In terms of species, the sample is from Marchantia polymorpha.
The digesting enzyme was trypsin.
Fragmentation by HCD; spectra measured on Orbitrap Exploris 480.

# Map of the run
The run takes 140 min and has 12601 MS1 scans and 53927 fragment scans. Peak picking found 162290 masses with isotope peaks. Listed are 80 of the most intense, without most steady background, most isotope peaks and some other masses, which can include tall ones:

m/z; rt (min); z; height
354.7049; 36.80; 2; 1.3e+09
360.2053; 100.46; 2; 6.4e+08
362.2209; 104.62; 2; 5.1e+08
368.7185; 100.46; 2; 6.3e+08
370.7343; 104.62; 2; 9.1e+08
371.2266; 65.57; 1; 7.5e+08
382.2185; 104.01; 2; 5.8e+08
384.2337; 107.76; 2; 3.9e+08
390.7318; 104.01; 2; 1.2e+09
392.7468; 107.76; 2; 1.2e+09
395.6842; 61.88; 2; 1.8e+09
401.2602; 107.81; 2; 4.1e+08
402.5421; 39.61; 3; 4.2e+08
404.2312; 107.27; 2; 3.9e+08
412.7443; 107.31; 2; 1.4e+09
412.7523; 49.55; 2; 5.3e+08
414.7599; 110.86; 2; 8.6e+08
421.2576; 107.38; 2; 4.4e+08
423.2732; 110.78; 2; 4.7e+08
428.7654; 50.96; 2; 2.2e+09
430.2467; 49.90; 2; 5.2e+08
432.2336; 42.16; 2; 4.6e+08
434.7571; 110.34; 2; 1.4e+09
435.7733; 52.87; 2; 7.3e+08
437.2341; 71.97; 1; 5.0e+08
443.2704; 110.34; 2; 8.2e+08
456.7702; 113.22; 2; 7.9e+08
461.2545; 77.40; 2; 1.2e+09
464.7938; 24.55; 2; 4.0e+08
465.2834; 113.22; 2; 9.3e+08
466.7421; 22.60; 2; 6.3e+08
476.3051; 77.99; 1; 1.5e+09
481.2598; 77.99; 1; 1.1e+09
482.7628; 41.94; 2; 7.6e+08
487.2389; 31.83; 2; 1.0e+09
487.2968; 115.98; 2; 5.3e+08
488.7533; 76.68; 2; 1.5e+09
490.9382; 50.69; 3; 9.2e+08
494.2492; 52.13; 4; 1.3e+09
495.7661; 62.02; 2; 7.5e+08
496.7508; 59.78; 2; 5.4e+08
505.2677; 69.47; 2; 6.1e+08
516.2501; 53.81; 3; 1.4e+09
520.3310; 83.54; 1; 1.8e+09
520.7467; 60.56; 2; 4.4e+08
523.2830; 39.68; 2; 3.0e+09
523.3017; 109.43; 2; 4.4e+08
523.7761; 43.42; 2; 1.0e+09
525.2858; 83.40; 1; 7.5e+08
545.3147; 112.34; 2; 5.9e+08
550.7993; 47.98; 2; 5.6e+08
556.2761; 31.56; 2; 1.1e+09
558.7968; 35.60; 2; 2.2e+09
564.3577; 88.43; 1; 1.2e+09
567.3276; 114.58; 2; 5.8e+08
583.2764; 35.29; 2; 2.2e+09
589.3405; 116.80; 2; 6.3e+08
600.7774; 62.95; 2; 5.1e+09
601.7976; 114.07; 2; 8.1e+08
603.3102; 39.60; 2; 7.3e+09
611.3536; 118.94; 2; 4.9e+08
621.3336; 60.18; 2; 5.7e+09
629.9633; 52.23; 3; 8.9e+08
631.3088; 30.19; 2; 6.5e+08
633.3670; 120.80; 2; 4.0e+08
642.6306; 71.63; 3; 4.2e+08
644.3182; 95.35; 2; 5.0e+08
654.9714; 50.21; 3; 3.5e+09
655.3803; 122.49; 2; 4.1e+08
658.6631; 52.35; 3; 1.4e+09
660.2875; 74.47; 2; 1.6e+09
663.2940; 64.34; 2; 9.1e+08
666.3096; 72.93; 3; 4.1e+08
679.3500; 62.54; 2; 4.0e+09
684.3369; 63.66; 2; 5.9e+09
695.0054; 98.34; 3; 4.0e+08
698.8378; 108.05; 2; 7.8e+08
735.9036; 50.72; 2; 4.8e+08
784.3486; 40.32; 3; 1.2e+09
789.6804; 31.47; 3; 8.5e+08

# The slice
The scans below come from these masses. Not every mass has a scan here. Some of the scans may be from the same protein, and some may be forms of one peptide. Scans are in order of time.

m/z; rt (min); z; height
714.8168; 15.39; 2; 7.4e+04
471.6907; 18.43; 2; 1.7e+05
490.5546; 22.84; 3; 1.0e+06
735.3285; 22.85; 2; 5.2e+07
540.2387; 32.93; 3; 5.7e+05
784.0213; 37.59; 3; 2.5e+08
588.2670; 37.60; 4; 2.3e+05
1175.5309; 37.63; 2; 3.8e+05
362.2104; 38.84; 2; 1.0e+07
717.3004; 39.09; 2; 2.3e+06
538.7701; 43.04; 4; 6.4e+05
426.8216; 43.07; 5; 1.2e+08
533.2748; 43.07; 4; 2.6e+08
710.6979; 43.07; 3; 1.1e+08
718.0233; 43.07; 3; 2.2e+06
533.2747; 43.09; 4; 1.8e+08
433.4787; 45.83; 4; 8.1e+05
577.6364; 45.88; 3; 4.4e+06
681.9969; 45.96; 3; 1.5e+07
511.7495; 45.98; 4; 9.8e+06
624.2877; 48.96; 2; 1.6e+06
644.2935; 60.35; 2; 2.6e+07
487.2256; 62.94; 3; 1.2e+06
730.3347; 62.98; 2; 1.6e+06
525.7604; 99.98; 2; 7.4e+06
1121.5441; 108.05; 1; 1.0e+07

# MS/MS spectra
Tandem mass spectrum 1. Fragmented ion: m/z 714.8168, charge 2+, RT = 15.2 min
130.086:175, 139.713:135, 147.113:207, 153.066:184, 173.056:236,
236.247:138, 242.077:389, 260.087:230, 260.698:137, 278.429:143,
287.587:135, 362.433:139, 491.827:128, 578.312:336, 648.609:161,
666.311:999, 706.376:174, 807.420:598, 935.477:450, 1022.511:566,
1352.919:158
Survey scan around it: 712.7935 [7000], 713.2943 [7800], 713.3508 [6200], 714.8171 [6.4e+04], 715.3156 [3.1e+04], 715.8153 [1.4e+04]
Annotation: 147.11 is y1 | 578.31 is y6 | 706.38 is y7 | 807.42 is y8 | 935.48 is y9 | 1022.51 is y10 | 173.06 is b2 | 260.09 is b3 | 130.09 is y1-NH3 | 242.08 is b3-H2O
Peptide candidates:
  DGSM(ox)SQTQSGSTVK (99%)
From: Protease 1 (P15636, Achromobacter lyticus), a common contaminant

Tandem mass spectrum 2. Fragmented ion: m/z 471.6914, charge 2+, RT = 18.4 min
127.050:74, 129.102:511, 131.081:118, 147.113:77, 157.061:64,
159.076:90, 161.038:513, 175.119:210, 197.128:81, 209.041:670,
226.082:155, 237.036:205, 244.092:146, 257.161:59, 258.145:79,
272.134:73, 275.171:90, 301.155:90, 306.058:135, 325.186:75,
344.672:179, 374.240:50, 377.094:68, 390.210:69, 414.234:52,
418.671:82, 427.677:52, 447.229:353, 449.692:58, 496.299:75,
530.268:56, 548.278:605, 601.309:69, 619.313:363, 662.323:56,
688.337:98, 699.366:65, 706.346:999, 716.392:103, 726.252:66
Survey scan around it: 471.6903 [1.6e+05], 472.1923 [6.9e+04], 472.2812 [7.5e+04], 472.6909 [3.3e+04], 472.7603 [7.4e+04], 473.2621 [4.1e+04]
Annotation: 175.12 is y1 | 390.21 is y3 | 447.23 is y4 | 548.28 is y5 | 619.31 is y6 | 706.35 is y7 | 237.04 is b2 | 272.13 is y2-NH3 | 530.27 is y5-H2O | 601.31 is y6-H2O | 301.16 is y6-H2O++ | 688.34 is y7-H2O | 344.67 is y7-H2O++ | 306.06 is b3-H2O | 377.09 is b4-H2O | 209.04 is a2 | 131.08 is internal SA-CO | 159.08 is internal SA
Peptide candidates:
  SC(mmts)SATGTNR (99%)
From: Protease 1 (P15636, Achromobacter lyticus), a common contaminant

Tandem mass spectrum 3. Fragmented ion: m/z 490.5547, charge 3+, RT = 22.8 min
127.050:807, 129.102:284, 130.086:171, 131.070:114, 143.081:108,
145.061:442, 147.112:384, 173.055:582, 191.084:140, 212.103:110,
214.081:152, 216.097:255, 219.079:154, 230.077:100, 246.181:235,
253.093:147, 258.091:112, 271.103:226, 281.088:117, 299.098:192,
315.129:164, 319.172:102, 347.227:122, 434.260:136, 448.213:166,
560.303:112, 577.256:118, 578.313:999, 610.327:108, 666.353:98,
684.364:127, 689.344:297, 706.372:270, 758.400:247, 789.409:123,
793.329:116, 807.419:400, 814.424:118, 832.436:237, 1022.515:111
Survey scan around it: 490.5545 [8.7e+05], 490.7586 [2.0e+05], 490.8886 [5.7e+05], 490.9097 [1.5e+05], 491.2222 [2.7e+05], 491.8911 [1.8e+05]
Relative to scan 1, the neutral mass is about 41.02 Da heavier. Recurring here: scan 1's y1, y6, y7, y8 and y10.
Annotation: 147.11 is y1 | 246.18 is y2 | 347.23 is y3 | 434.26 is y4 | 578.31 is y6 | 706.37 is y7 | 807.42 is y8 | 1022.52 is y10 | 173.06 is b2 | 230.08 is b3 | 129.10 is y1-H2O | 130.09 is y1-NH3 | 560.30 is y6-H2O | 689.34 is y7-NH3 | 789.41 is y8-H2O | 299.10 is b4-H2O | 145.06 is a2 | 191.08 is internal SM-CO | 216.10 is internal SQ | 219.08 is internal SM
Peptide candidates:
  GDGSMSQTQSGSTVK (99%)
From: Protease 1 (P15636, Achromobacter lyticus), a common contaminant

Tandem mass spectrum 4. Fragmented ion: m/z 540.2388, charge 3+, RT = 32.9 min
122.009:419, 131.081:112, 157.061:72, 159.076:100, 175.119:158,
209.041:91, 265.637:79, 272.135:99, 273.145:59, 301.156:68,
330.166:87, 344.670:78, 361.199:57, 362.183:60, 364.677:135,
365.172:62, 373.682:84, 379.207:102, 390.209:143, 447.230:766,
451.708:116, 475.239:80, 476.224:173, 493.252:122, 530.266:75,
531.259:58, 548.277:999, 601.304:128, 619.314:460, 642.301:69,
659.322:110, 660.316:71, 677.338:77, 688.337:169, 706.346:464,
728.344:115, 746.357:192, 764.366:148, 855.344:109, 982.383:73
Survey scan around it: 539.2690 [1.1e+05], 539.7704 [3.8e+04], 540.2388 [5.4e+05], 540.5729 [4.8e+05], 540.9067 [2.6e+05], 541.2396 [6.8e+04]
Against scan 2, the neutral mass is about 676.33 Da heavier. The peaks in common include scan 2's y1, y3, y4, y5, y6 and y7.
Annotation: 175.12 is y1 | 390.21 is y3 | 447.23 is y4 | 548.28 is y5 | 619.31 is y6 | 706.35 is y7 | 855.34 is y8 | 379.21 is b3 | 493.25 is b5 | 677.34 is b7 | 764.37 is b8 | 272.14 is y2-NH3 | 530.27 is y5-H2O | 265.64 is y5-H2O++ | 601.30 is y6-H2O | 301.16 is y6-H2O++ | 688.34 is y7-H2O | 344.67 is y7-H2O++ | 361.20 is b3-H2O | 362.18 is b3-NH3 | 475.24 is b5-H2O | 476.22 is b5-NH3 | 659.32 is b7-H2O | 330.17 is b7-H2O++ | 746.36 is b8-H2O | 373.68 is b8-H2O++ | 982.38 is b10-H2O | 131.08 is internal SA-CO | 159.08 is internal SA
Peptide candidates:
  QLHGGPSSC(mmts)SATGTNR (99%)
From: Protease 1 (P15636, Achromobacter lyticus), a common contaminant

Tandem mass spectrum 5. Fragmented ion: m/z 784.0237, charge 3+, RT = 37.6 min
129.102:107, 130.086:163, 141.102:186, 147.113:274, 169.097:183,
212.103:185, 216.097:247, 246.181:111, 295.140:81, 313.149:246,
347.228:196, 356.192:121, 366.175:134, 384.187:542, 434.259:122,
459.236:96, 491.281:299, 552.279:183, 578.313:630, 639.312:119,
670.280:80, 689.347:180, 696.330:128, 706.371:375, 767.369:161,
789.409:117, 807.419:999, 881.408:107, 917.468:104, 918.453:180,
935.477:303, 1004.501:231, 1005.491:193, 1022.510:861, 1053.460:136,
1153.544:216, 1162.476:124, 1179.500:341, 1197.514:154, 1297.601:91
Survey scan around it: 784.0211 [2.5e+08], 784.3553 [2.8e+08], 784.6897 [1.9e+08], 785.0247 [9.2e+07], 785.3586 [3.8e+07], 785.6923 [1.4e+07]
Compared with scan 3, this peptide measures about 880.41 Da heavier. Shared peaks include scan 3's y1, y2, y3, y4, y6, y7, y8 and y10. Moved by the same mass: scan 3's b2 to 1053.46 (b12 here).
Annotation: 147.11 is y1 | 246.18 is y2 | 347.23 is y3 | 434.26 is y4 | 491.28 is y5 | 578.31 is y6 | 706.37 is y7 | 807.42 is y8 | 935.48 is y9 | 1022.51 is y10 | 1153.54 is y11 | 1297.60 is y13 | 169.10 is b2 | 384.19 is b4 | 552.28 is b6 | 639.31 is b7 | 696.33 is b8 | 767.37 is b9 | 881.41 is b10 | 1053.46 is b12 | 1197.51 is b14 | 129.10 is y1-H2O | 130.09 is y1-NH3 | 689.35 is y7-NH3 | 789.41 is y8-H2O | 917.47 is y9-H2O | 918.45 is y9-NH3 | 459.24 is y9-H2O++ | 1004.50 is y10-H2O | 1005.49 is y10-NH3 | 366.18 is b4-H2O | 1179.50 is b14-H2O | 141.10 is a2 | 356.19 is a4 | 212.10 is internal PN | 216.10 is internal NT | 295.14 is internal PNT-H2O | 313.15 is internal PNT
Peptide candidates:
  APNTPASGANGDGSMSQTQSGSTVK (99%)
From: Protease 1 (P15636, Achromobacter lyticus), a common contaminant

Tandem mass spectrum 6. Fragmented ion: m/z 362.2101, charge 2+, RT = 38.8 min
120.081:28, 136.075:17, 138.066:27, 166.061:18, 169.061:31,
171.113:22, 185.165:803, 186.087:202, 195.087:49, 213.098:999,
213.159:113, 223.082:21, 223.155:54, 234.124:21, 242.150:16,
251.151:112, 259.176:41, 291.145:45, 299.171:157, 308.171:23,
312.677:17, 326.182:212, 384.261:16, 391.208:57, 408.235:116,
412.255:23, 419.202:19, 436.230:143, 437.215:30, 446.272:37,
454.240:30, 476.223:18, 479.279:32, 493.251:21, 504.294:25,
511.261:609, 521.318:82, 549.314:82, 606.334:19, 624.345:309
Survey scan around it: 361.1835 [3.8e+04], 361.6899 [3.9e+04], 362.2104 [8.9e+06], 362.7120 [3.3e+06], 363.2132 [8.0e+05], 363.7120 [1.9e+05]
Annotation: 213.10 is y2 | 326.18 is y3 | 454.24 is y4 | 511.26 is y5 | 624.35 is y6 | 312.68 is y6++ | 213.16 is b2 | 195.09 is y2-H2O | 308.17 is y3-H2O | 436.23 is y4-H2O | 437.22 is y4-NH3 | 185.17 is a2 | 171.11 is internal LG | 186.09 is internal GQ | 223.16 is internal LH-CO | 242.15 is internal QL | 251.15 is internal LH | 299.17 is internal LGQ | 412.26 is internal LGQL
Peptide candidates:
  VLGQLHG (99%)
From: Protease 1 (P15636, Achromobacter lyticus), a common contaminant

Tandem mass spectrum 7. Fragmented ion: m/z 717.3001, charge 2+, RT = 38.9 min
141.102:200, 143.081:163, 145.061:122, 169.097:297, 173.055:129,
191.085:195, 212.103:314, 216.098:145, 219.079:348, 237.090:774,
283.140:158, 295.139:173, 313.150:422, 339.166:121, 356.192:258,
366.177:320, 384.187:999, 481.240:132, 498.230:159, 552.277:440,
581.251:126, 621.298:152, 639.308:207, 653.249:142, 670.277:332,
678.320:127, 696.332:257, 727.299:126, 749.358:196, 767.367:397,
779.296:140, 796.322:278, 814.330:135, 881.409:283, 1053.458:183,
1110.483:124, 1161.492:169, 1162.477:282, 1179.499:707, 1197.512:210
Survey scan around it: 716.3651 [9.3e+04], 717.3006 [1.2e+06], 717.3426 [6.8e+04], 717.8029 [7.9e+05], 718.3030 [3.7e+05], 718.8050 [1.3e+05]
Compared with scan 5, this peptide measures about 916.46 Da lighter. Recurring here: scan 5's b4, b6, b7, b8, b9, b10, b12 and b14.
Annotation: 237.09 is y2 | 169.10 is b2 | 283.14 is b3 | 384.19 is b4 | 481.24 is b5 | 552.28 is b6 | 639.31 is b7 | 696.33 is b8 | 767.37 is b9 | 881.41 is b10 | 1053.46 is b12 | 1110.48 is b13 | 1197.51 is b14 | 219.08 is y2-H2O | 366.18 is b4-H2O | 621.30 is b7-H2O | 678.32 is b8-H2O | 749.36 is b9-H2O | 1179.50 is b14-H2O | 141.10 is a2 | 356.19 is a4 | 145.06 is internal SG | 173.06 is internal GD | 212.10 is internal PN | 216.10 is internal NT | 295.14 is internal PNT-H2O | 313.15 is internal PNT | 498.23 is internal PASGAN
Peptide candidates:
  APNTPASGANGDGSMS (99%)
From: Protease 1 (P15636, Achromobacter lyticus), a common contaminant

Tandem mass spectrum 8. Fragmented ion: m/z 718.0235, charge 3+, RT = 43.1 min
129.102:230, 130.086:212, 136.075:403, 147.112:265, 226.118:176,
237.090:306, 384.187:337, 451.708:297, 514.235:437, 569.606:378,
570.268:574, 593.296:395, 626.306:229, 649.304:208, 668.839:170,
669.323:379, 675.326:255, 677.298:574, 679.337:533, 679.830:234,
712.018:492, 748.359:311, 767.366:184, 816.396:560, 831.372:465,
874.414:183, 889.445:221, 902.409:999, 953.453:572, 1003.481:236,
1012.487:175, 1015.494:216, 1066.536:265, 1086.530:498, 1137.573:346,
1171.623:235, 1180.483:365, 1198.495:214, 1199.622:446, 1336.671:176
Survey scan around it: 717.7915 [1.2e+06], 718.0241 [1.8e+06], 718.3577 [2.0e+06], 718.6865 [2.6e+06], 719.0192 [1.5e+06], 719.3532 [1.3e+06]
Annotation: 147.11 is y1 | 679.34 is y6 | 816.40 is y7 | 953.45 is y8 | 1066.54 is y9 | 1137.57 is y10 | 514.24 is b4 | 677.30 is b5 | 831.37 is b7 | 902.41 is b8 | 451.71 is b8++ | 1015.49 is b9 | 1086.53 is b10 | 1199.62 is b11 | 1336.67 is b12 | 668.84 is b12++ | 1003.48 is b18++ | 129.10 is y1-H2O | 130.09 is y1-NH3 | 649.30 is a5 | 874.41 is a8 | 1171.62 is a11 | 712.02 is parent-H2O+++ | 226.12 is internal PGA | 136.08 is immonium Y
Peptide candidates:
  RDQNYPGAIAIHHPNVAEK with a sodium ion in place of a proton (+21.982 Da) (unlocalised) (90%)
From: Protease 1 (P15636, Achromobacter lyticus), a common contaminant

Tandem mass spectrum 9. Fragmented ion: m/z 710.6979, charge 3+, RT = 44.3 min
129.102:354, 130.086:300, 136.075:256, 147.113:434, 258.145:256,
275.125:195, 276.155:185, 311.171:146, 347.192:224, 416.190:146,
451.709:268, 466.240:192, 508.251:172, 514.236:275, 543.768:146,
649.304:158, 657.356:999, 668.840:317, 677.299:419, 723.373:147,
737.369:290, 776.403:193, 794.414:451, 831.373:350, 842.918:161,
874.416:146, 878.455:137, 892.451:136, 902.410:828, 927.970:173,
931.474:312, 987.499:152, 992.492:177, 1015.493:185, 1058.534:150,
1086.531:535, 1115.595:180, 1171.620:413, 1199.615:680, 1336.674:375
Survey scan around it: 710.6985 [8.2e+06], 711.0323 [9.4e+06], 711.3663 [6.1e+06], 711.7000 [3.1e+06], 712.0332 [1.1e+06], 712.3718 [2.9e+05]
Against scan 8, this peptide measures about 21.98 Da lighter. The peaks in common include that scan's b8, b8++, b9, b10, b11, b12, b12++ and y1. Moved by the same mass, divided by the ion's charge: scan 8's b18++ to 992.49, y6 to 657.36, y7 to 794.41, y8 to 931.47, y10 to 1115.60.
Annotation: 147.11 is y1 | 276.16 is y2 | 347.19 is y3 | 657.36 is y6 | 794.41 is y7 | 931.47 is y8 | 466.24 is y8++ | 1115.60 is y10 | 987.50 is y18++ | 514.24 is b4 | 677.30 is b5 | 831.37 is b7 | 416.19 is b7++ | 902.41 is b8 | 451.71 is b8++ | 1015.49 is b9 | 508.25 is b9++ | 1086.53 is b10 | 543.77 is b10++ | 1199.62 is b11 | 1336.67 is b12 | 668.84 is b12++ | 737.37 is b13++ | 842.92 is b15++ | 892.45 is b16++ | 927.97 is b17++ | 992.49 is b18++ | 129.10 is y1-H2O | 130.09 is y1-NH3 | 258.15 is y2-H2O | 776.40 is y7-H2O | 649.30 is a5 | 874.42 is a8 | 1058.53 is a10 | 1171.62 is a11 | 275.13 is internal HH | 311.17 is internal PNV | 136.08 is immonium Y
Peptide candidates:
  RDQNYPGAIAIHHPNVAEK (99%)
From: Protease 1 (P15636, Achromobacter lyticus), a common contaminant

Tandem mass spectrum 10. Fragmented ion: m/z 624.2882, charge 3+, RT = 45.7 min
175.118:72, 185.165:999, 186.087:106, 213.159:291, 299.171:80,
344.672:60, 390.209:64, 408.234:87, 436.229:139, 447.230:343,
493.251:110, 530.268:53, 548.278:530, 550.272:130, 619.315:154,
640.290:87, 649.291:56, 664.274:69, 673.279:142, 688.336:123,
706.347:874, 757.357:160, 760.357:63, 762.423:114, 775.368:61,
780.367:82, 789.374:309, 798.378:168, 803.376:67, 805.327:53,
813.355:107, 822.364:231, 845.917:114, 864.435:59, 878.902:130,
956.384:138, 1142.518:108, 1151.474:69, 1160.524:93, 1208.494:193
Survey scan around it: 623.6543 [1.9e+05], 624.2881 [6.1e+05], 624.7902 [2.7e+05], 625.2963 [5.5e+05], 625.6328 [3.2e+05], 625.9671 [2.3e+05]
Annotation: none
Peptide candidates: no peptide assigned

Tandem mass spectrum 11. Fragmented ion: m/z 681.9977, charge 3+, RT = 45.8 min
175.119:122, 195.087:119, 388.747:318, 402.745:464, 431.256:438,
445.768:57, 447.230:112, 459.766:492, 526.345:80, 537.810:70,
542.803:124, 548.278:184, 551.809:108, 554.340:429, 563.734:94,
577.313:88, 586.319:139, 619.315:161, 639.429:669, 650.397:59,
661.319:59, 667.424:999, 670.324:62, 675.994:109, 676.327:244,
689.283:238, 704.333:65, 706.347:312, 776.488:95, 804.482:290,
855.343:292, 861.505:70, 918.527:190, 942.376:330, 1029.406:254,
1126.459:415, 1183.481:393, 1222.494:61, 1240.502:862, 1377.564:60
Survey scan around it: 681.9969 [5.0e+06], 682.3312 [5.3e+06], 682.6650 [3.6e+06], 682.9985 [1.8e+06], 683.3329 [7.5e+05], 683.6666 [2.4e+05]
Against scan 4, this peptide measures about 425.28 Da heavier. Shared peaks include scan 4's y1, y4, y5, y6, y7 and y8. Moved by the same mass: that scan's b3 to 804.48 (b7 here), b5 to 918.53 (b9 here).
Annotation: 175.12 is y1 | 447.23 is y4 | 548.28 is y5 | 619.32 is y6 | 706.35 is y7 | 855.34 is y8 | 942.38 is y9 | 1029.41 is y10 | 1126.46 is y11 | 563.73 is y11++ | 1183.48 is y12 | 1240.50 is y13 | 1377.56 is y14 | 689.28 is y14++ | 554.34 is b5 | 667.42 is b6 | 804.48 is b7 | 402.75 is b7++ | 861.51 is b8 | 431.26 is b8++ | 918.53 is b9 | 459.77 is b9++ | 551.81 is b11++ | 1222.49 is y13-H2O | 650.40 is b6-NH3 | 542.80 is b11-H2O++ | 586.32 is b12-H2O++ | 704.33 is b14-H2O++ | 526.35 is a5 | 639.43 is a6 | 776.49 is a7 | 675.99 is parent-H2O+++ | 676.33 is parent-NH3+++ | 195.09 is internal HG
Peptide candidates:
  RVLGQLHGGPSSC(mmts)SATGTNR (99%)
From: Protease 1 (P15636, Achromobacter lyticus), a common contaminant

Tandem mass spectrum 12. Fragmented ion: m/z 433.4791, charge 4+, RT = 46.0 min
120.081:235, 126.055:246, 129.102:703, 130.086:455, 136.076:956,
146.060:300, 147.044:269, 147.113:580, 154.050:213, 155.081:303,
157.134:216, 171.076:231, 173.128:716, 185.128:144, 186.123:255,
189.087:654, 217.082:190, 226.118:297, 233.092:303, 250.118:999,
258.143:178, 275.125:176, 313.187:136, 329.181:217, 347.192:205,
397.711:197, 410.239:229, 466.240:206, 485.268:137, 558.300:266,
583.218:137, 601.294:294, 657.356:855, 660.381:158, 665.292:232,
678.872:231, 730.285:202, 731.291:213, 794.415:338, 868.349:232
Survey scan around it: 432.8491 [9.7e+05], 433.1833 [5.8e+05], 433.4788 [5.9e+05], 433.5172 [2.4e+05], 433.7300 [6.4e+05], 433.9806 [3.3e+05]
Against scan 9, this peptide measures about 399.18 Da lighter. Shared peaks include that scan's y1, y3, y6, y7 and y8++.
Annotation: 147.11 is y1 | 347.19 is y3 | 657.36 is y6 | 329.18 is y6++ | 794.42 is y7 | 397.71 is y7++ | 466.24 is y8++ | 558.30 is y10++ | 678.87 is y13++ | 485.27 is y14+++ | 129.10 is y1-H2O | 130.09 is y1-NH3 | 258.14 is y2-H2O | 250.12 is a2 | 155.08 is internal PG | 157.13 is internal AI-CO | 185.13 is internal AI | 226.12 is internal PGA | 275.13 is internal HH | 313.19 is internal GAIA | 410.24 is internal PGAIA | 136.08 is immonium Y
Peptide candidates:
  NYPGAIAIHHPNVAEK (99%)
From: Protease 1 (P15636, Achromobacter lyticus), a common contaminant

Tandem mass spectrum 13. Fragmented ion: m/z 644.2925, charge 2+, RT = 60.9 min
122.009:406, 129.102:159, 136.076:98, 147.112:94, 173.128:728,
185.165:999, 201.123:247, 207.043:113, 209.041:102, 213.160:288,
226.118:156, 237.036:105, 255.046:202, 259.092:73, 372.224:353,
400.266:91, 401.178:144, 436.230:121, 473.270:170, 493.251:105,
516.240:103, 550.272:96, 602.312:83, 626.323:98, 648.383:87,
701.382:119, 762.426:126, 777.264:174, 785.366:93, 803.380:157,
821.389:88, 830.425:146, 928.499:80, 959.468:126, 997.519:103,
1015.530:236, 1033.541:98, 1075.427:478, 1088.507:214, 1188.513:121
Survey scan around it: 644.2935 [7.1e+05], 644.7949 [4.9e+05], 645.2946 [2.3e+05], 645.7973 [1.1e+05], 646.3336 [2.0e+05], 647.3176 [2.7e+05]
Compared with scan 6, the neutral mass is about 564.16 Da heavier. The peaks in common include that scan's b2. Moved by the same mass: that scan's y2 to 777.26 (y8 here), y5 to 1075.43 (y11 here), y6 to 1188.51 (y12 here).
Annotation: 255.05 is y2 | 777.26 is y8 | 1075.43 is y11 | 1188.51 is y12 | 213.16 is b2 | 648.38 is b6 | 762.43 is b8 | 1033.54 is b11 | 237.04 is y2-H2O | 928.50 is b10-H2O | 1015.53 is b11-H2O | 185.17 is a2 | 436.23 is internal GQLH
Peptide candidates:
  VLGQLHGGPSSC(mmts)S (99%)
From: Protease 1 (P15636, Achromobacter lyticus), a common contaminant

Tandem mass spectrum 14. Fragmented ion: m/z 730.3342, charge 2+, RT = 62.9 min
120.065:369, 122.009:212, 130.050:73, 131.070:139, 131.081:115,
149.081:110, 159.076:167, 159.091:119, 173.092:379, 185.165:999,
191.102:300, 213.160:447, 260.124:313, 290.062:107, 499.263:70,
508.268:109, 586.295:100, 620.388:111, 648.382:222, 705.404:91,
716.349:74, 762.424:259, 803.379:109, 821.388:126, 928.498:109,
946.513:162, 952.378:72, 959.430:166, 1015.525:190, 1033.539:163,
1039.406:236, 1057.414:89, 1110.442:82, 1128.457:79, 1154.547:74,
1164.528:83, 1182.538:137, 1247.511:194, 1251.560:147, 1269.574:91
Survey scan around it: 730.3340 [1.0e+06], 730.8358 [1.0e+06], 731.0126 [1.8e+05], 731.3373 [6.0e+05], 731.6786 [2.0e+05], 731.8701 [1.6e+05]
Compared with scan 13, the neutral mass is about 172.08 Da heavier. The peaks in common include that scan's b2, b6, b8 and b11. Shifted by that mass: scan 13's y11 to 1247.51 (y13 here).
Annotation: 120.07 is y1 | 191.10 is y2 | 1247.51 is y13 | 213.16 is b2 | 648.38 is b6 | 705.40 is b7 | 762.42 is b8 | 946.51 is b10 | 1033.54 is b11 | 1182.54 is b12 | 1269.57 is b13 | 173.09 is y2-H2O | 260.12 is y3-H2O | 928.50 is b10-H2O | 1015.53 is b11-H2O | 508.27 is b11-H2O++ | 1164.53 is b12-H2O | 1251.56 is b13-H2O | 185.17 is a2 | 620.39 is a6 | 1154.55 is a12 | 131.08 is internal SA-CO | 159.08 is internal SA
Peptide candidates:
  VLGQLHGGPSSC(mmts)SAT (99%)
From: Protease 1 (P15636, Achromobacter lyticus), a common contaminant

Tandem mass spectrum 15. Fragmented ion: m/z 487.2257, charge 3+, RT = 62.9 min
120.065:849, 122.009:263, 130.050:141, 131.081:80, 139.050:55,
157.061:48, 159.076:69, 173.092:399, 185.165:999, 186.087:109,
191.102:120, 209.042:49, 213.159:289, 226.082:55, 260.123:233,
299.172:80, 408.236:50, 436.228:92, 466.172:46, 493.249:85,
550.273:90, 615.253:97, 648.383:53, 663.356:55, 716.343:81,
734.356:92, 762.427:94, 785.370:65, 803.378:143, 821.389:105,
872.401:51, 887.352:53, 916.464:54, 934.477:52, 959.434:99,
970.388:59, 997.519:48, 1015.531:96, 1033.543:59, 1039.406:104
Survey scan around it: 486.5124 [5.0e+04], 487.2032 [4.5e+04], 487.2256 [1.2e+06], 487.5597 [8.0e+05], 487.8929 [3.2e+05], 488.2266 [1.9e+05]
Same neutral mass as scan 14, in a different charge state and at about the same time. The peaks in common include that scan's b2, b6, b8, b11, y1 and y2.
Annotation: 120.07 is y1 | 191.10 is y2 | 213.16 is b2 | 648.38 is b6 | 762.43 is b8 | 1033.54 is b11 | 173.09 is y2-H2O | 260.12 is y3-H2O | 466.17 is y10-H2O++ | 615.25 is y13-H2O++ | 1015.53 is b11-H2O | 185.17 is a2 | 131.08 is internal SA-CO | 159.08 is internal SA | 186.09 is internal GQ | 299.17 is internal LGQ | 436.23 is internal GQLH
Peptide candidates:
  VLGQLHGGPSSC(mmts)SAT (90%)
From: Protease 1 (P15636, Achromobacter lyticus), a common contaminant

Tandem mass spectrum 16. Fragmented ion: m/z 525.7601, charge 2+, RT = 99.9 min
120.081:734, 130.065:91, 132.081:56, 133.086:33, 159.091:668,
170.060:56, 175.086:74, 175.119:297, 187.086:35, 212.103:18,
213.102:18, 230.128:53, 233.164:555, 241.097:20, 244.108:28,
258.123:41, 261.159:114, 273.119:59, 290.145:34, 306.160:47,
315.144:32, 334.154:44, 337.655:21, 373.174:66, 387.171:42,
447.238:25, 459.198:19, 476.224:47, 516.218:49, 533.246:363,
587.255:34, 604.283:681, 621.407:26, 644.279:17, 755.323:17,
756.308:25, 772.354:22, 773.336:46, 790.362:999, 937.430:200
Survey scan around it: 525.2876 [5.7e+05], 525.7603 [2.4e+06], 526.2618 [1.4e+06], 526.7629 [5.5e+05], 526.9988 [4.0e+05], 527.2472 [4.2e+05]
Annotation: 175.12 is y1 | 290.15 is y2 | 476.22 is y3 | 533.25 is y4 | 604.28 is y5 | 790.36 is y6 | 937.43 is y7 | 261.16 is b2 | 447.24 is b3 | 273.12 is y2-NH3 | 459.20 is y3-NH3 | 516.22 is y4-NH3 | 258.12 is y4-H2O++ | 587.26 is y5-NH3 | 772.35 is y6-H2O | 773.34 is y6-NH3 | 387.17 is y6-NH3++ | 233.16 is a2 | 244.11 is internal GW | 306.16 is internal FW-CO | 315.14 is internal WAG | 334.15 is internal FW | 120.08 is immonium F | 159.09 is immonium W
Peptide candidates:
  LFWAGWDR (99%)
From: Protease 1 (P15636, Achromobacter lyticus), a common contaminant

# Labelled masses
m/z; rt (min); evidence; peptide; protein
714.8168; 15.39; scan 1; DGSM(ox)SQTQSGSTVK; Protease 1 (P15636) of Achromobacter lyticus, a contaminant
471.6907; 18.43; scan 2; SC(mmts)SATGTNR; Protease 1 (P15636) of Achromobacter lyticus, a contaminant
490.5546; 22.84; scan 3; GDGSMSQTQSGSTVK; Protease 1 (P15636) of Achromobacter lyticus, a contaminant
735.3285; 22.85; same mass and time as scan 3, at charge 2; GDGSMSQTQSGSTVK; Protease 1 (P15636) of Achromobacter lyticus, a contaminant
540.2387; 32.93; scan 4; QLHGGPSSC(mmts)SATGTNR; Protease 1 (P15636) of Achromobacter lyticus, a contaminant
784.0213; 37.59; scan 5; APNTPASGANGDGSMSQTQSGSTVK; Protease 1 (P15636) of Achromobacter lyticus, a contaminant
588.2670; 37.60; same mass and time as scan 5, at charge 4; APNTPASGANGDGSMSQTQSGSTVK; Protease 1 (P15636) of Achromobacter lyticus, a contaminant
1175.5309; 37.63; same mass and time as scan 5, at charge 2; APNTPASGANGDGSMSQTQSGSTVK; Protease 1 (P15636) of Achromobacter lyticus, a contaminant
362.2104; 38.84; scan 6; VLGQLHG; Protease 1 (P15636) of Achromobacter lyticus, a contaminant
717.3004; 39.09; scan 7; APNTPASGANGDGSMS; Protease 1 (P15636) of Achromobacter lyticus, a contaminant
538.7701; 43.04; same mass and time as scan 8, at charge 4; RDQNYPGAIAIHHPNVAEK, carrying a sodium ion in place of a proton (+21.982 Da) at an undetermined site; Protease 1 (P15636) of Achromobacter lyticus, a contaminant
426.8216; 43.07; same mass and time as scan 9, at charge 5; RDQNYPGAIAIHHPNVAEK; Protease 1 (P15636) of Achromobacter lyticus, a contaminant
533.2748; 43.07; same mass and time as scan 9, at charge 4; RDQNYPGAIAIHHPNVAEK; Protease 1 (P15636) of Achromobacter lyticus, a contaminant
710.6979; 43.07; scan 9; RDQNYPGAIAIHHPNVAEK; Protease 1 (P15636) of Achromobacter lyticus, a contaminant
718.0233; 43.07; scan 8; RDQNYPGAIAIHHPNVAEK plus a sodium ion in place of a proton (+21.982 Da), site not determined; Protease 1 (P15636) of Achromobacter lyticus, a contaminant
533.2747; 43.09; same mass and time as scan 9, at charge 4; RDQNYPGAIAIHHPNVAEK; Protease 1 (P15636) of Achromobacter lyticus, a contaminant
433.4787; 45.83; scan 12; NYPGAIAIHHPNVAEK; Protease 1 (P15636) of Achromobacter lyticus, a contaminant
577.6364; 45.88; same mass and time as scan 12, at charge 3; NYPGAIAIHHPNVAEK; Protease 1 (P15636) of Achromobacter lyticus, a contaminant
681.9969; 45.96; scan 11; RVLGQLHGGPSSC(mmts)SATGTNR; Protease 1 (P15636) of Achromobacter lyticus, a contaminant
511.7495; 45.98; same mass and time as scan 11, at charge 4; RVLGQLHGGPSSC(mmts)SATGTNR; Protease 1 (P15636) of Achromobacter lyticus, a contaminant
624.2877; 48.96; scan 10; unknown; -
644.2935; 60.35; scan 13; VLGQLHGGPSSC(mmts)S; Protease 1 (P15636) of Achromobacter lyticus, a contaminant
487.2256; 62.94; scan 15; VLGQLHGGPSSC(mmts)SAT; Protease 1 (P15636) of Achromobacter lyticus, a contaminant
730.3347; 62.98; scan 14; VLGQLHGGPSSC(mmts)SAT; Protease 1 (P15636) of Achromobacter lyticus, a contaminant
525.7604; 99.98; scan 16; LFWAGWDR; Protease 1 (P15636) of Achromobacter lyticus, a contaminant
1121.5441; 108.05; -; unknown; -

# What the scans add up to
- Scans 1, 2, 3, 4, 5, 6, 7, 8, 9, 11, 12, 13, 14, 15 and 16: 13 peptides of Protease 1 (P15636, Achromobacter lyticus), a common contaminant. These scans cover residues 287-311, 334-360 and 409-428 of its 653 residues.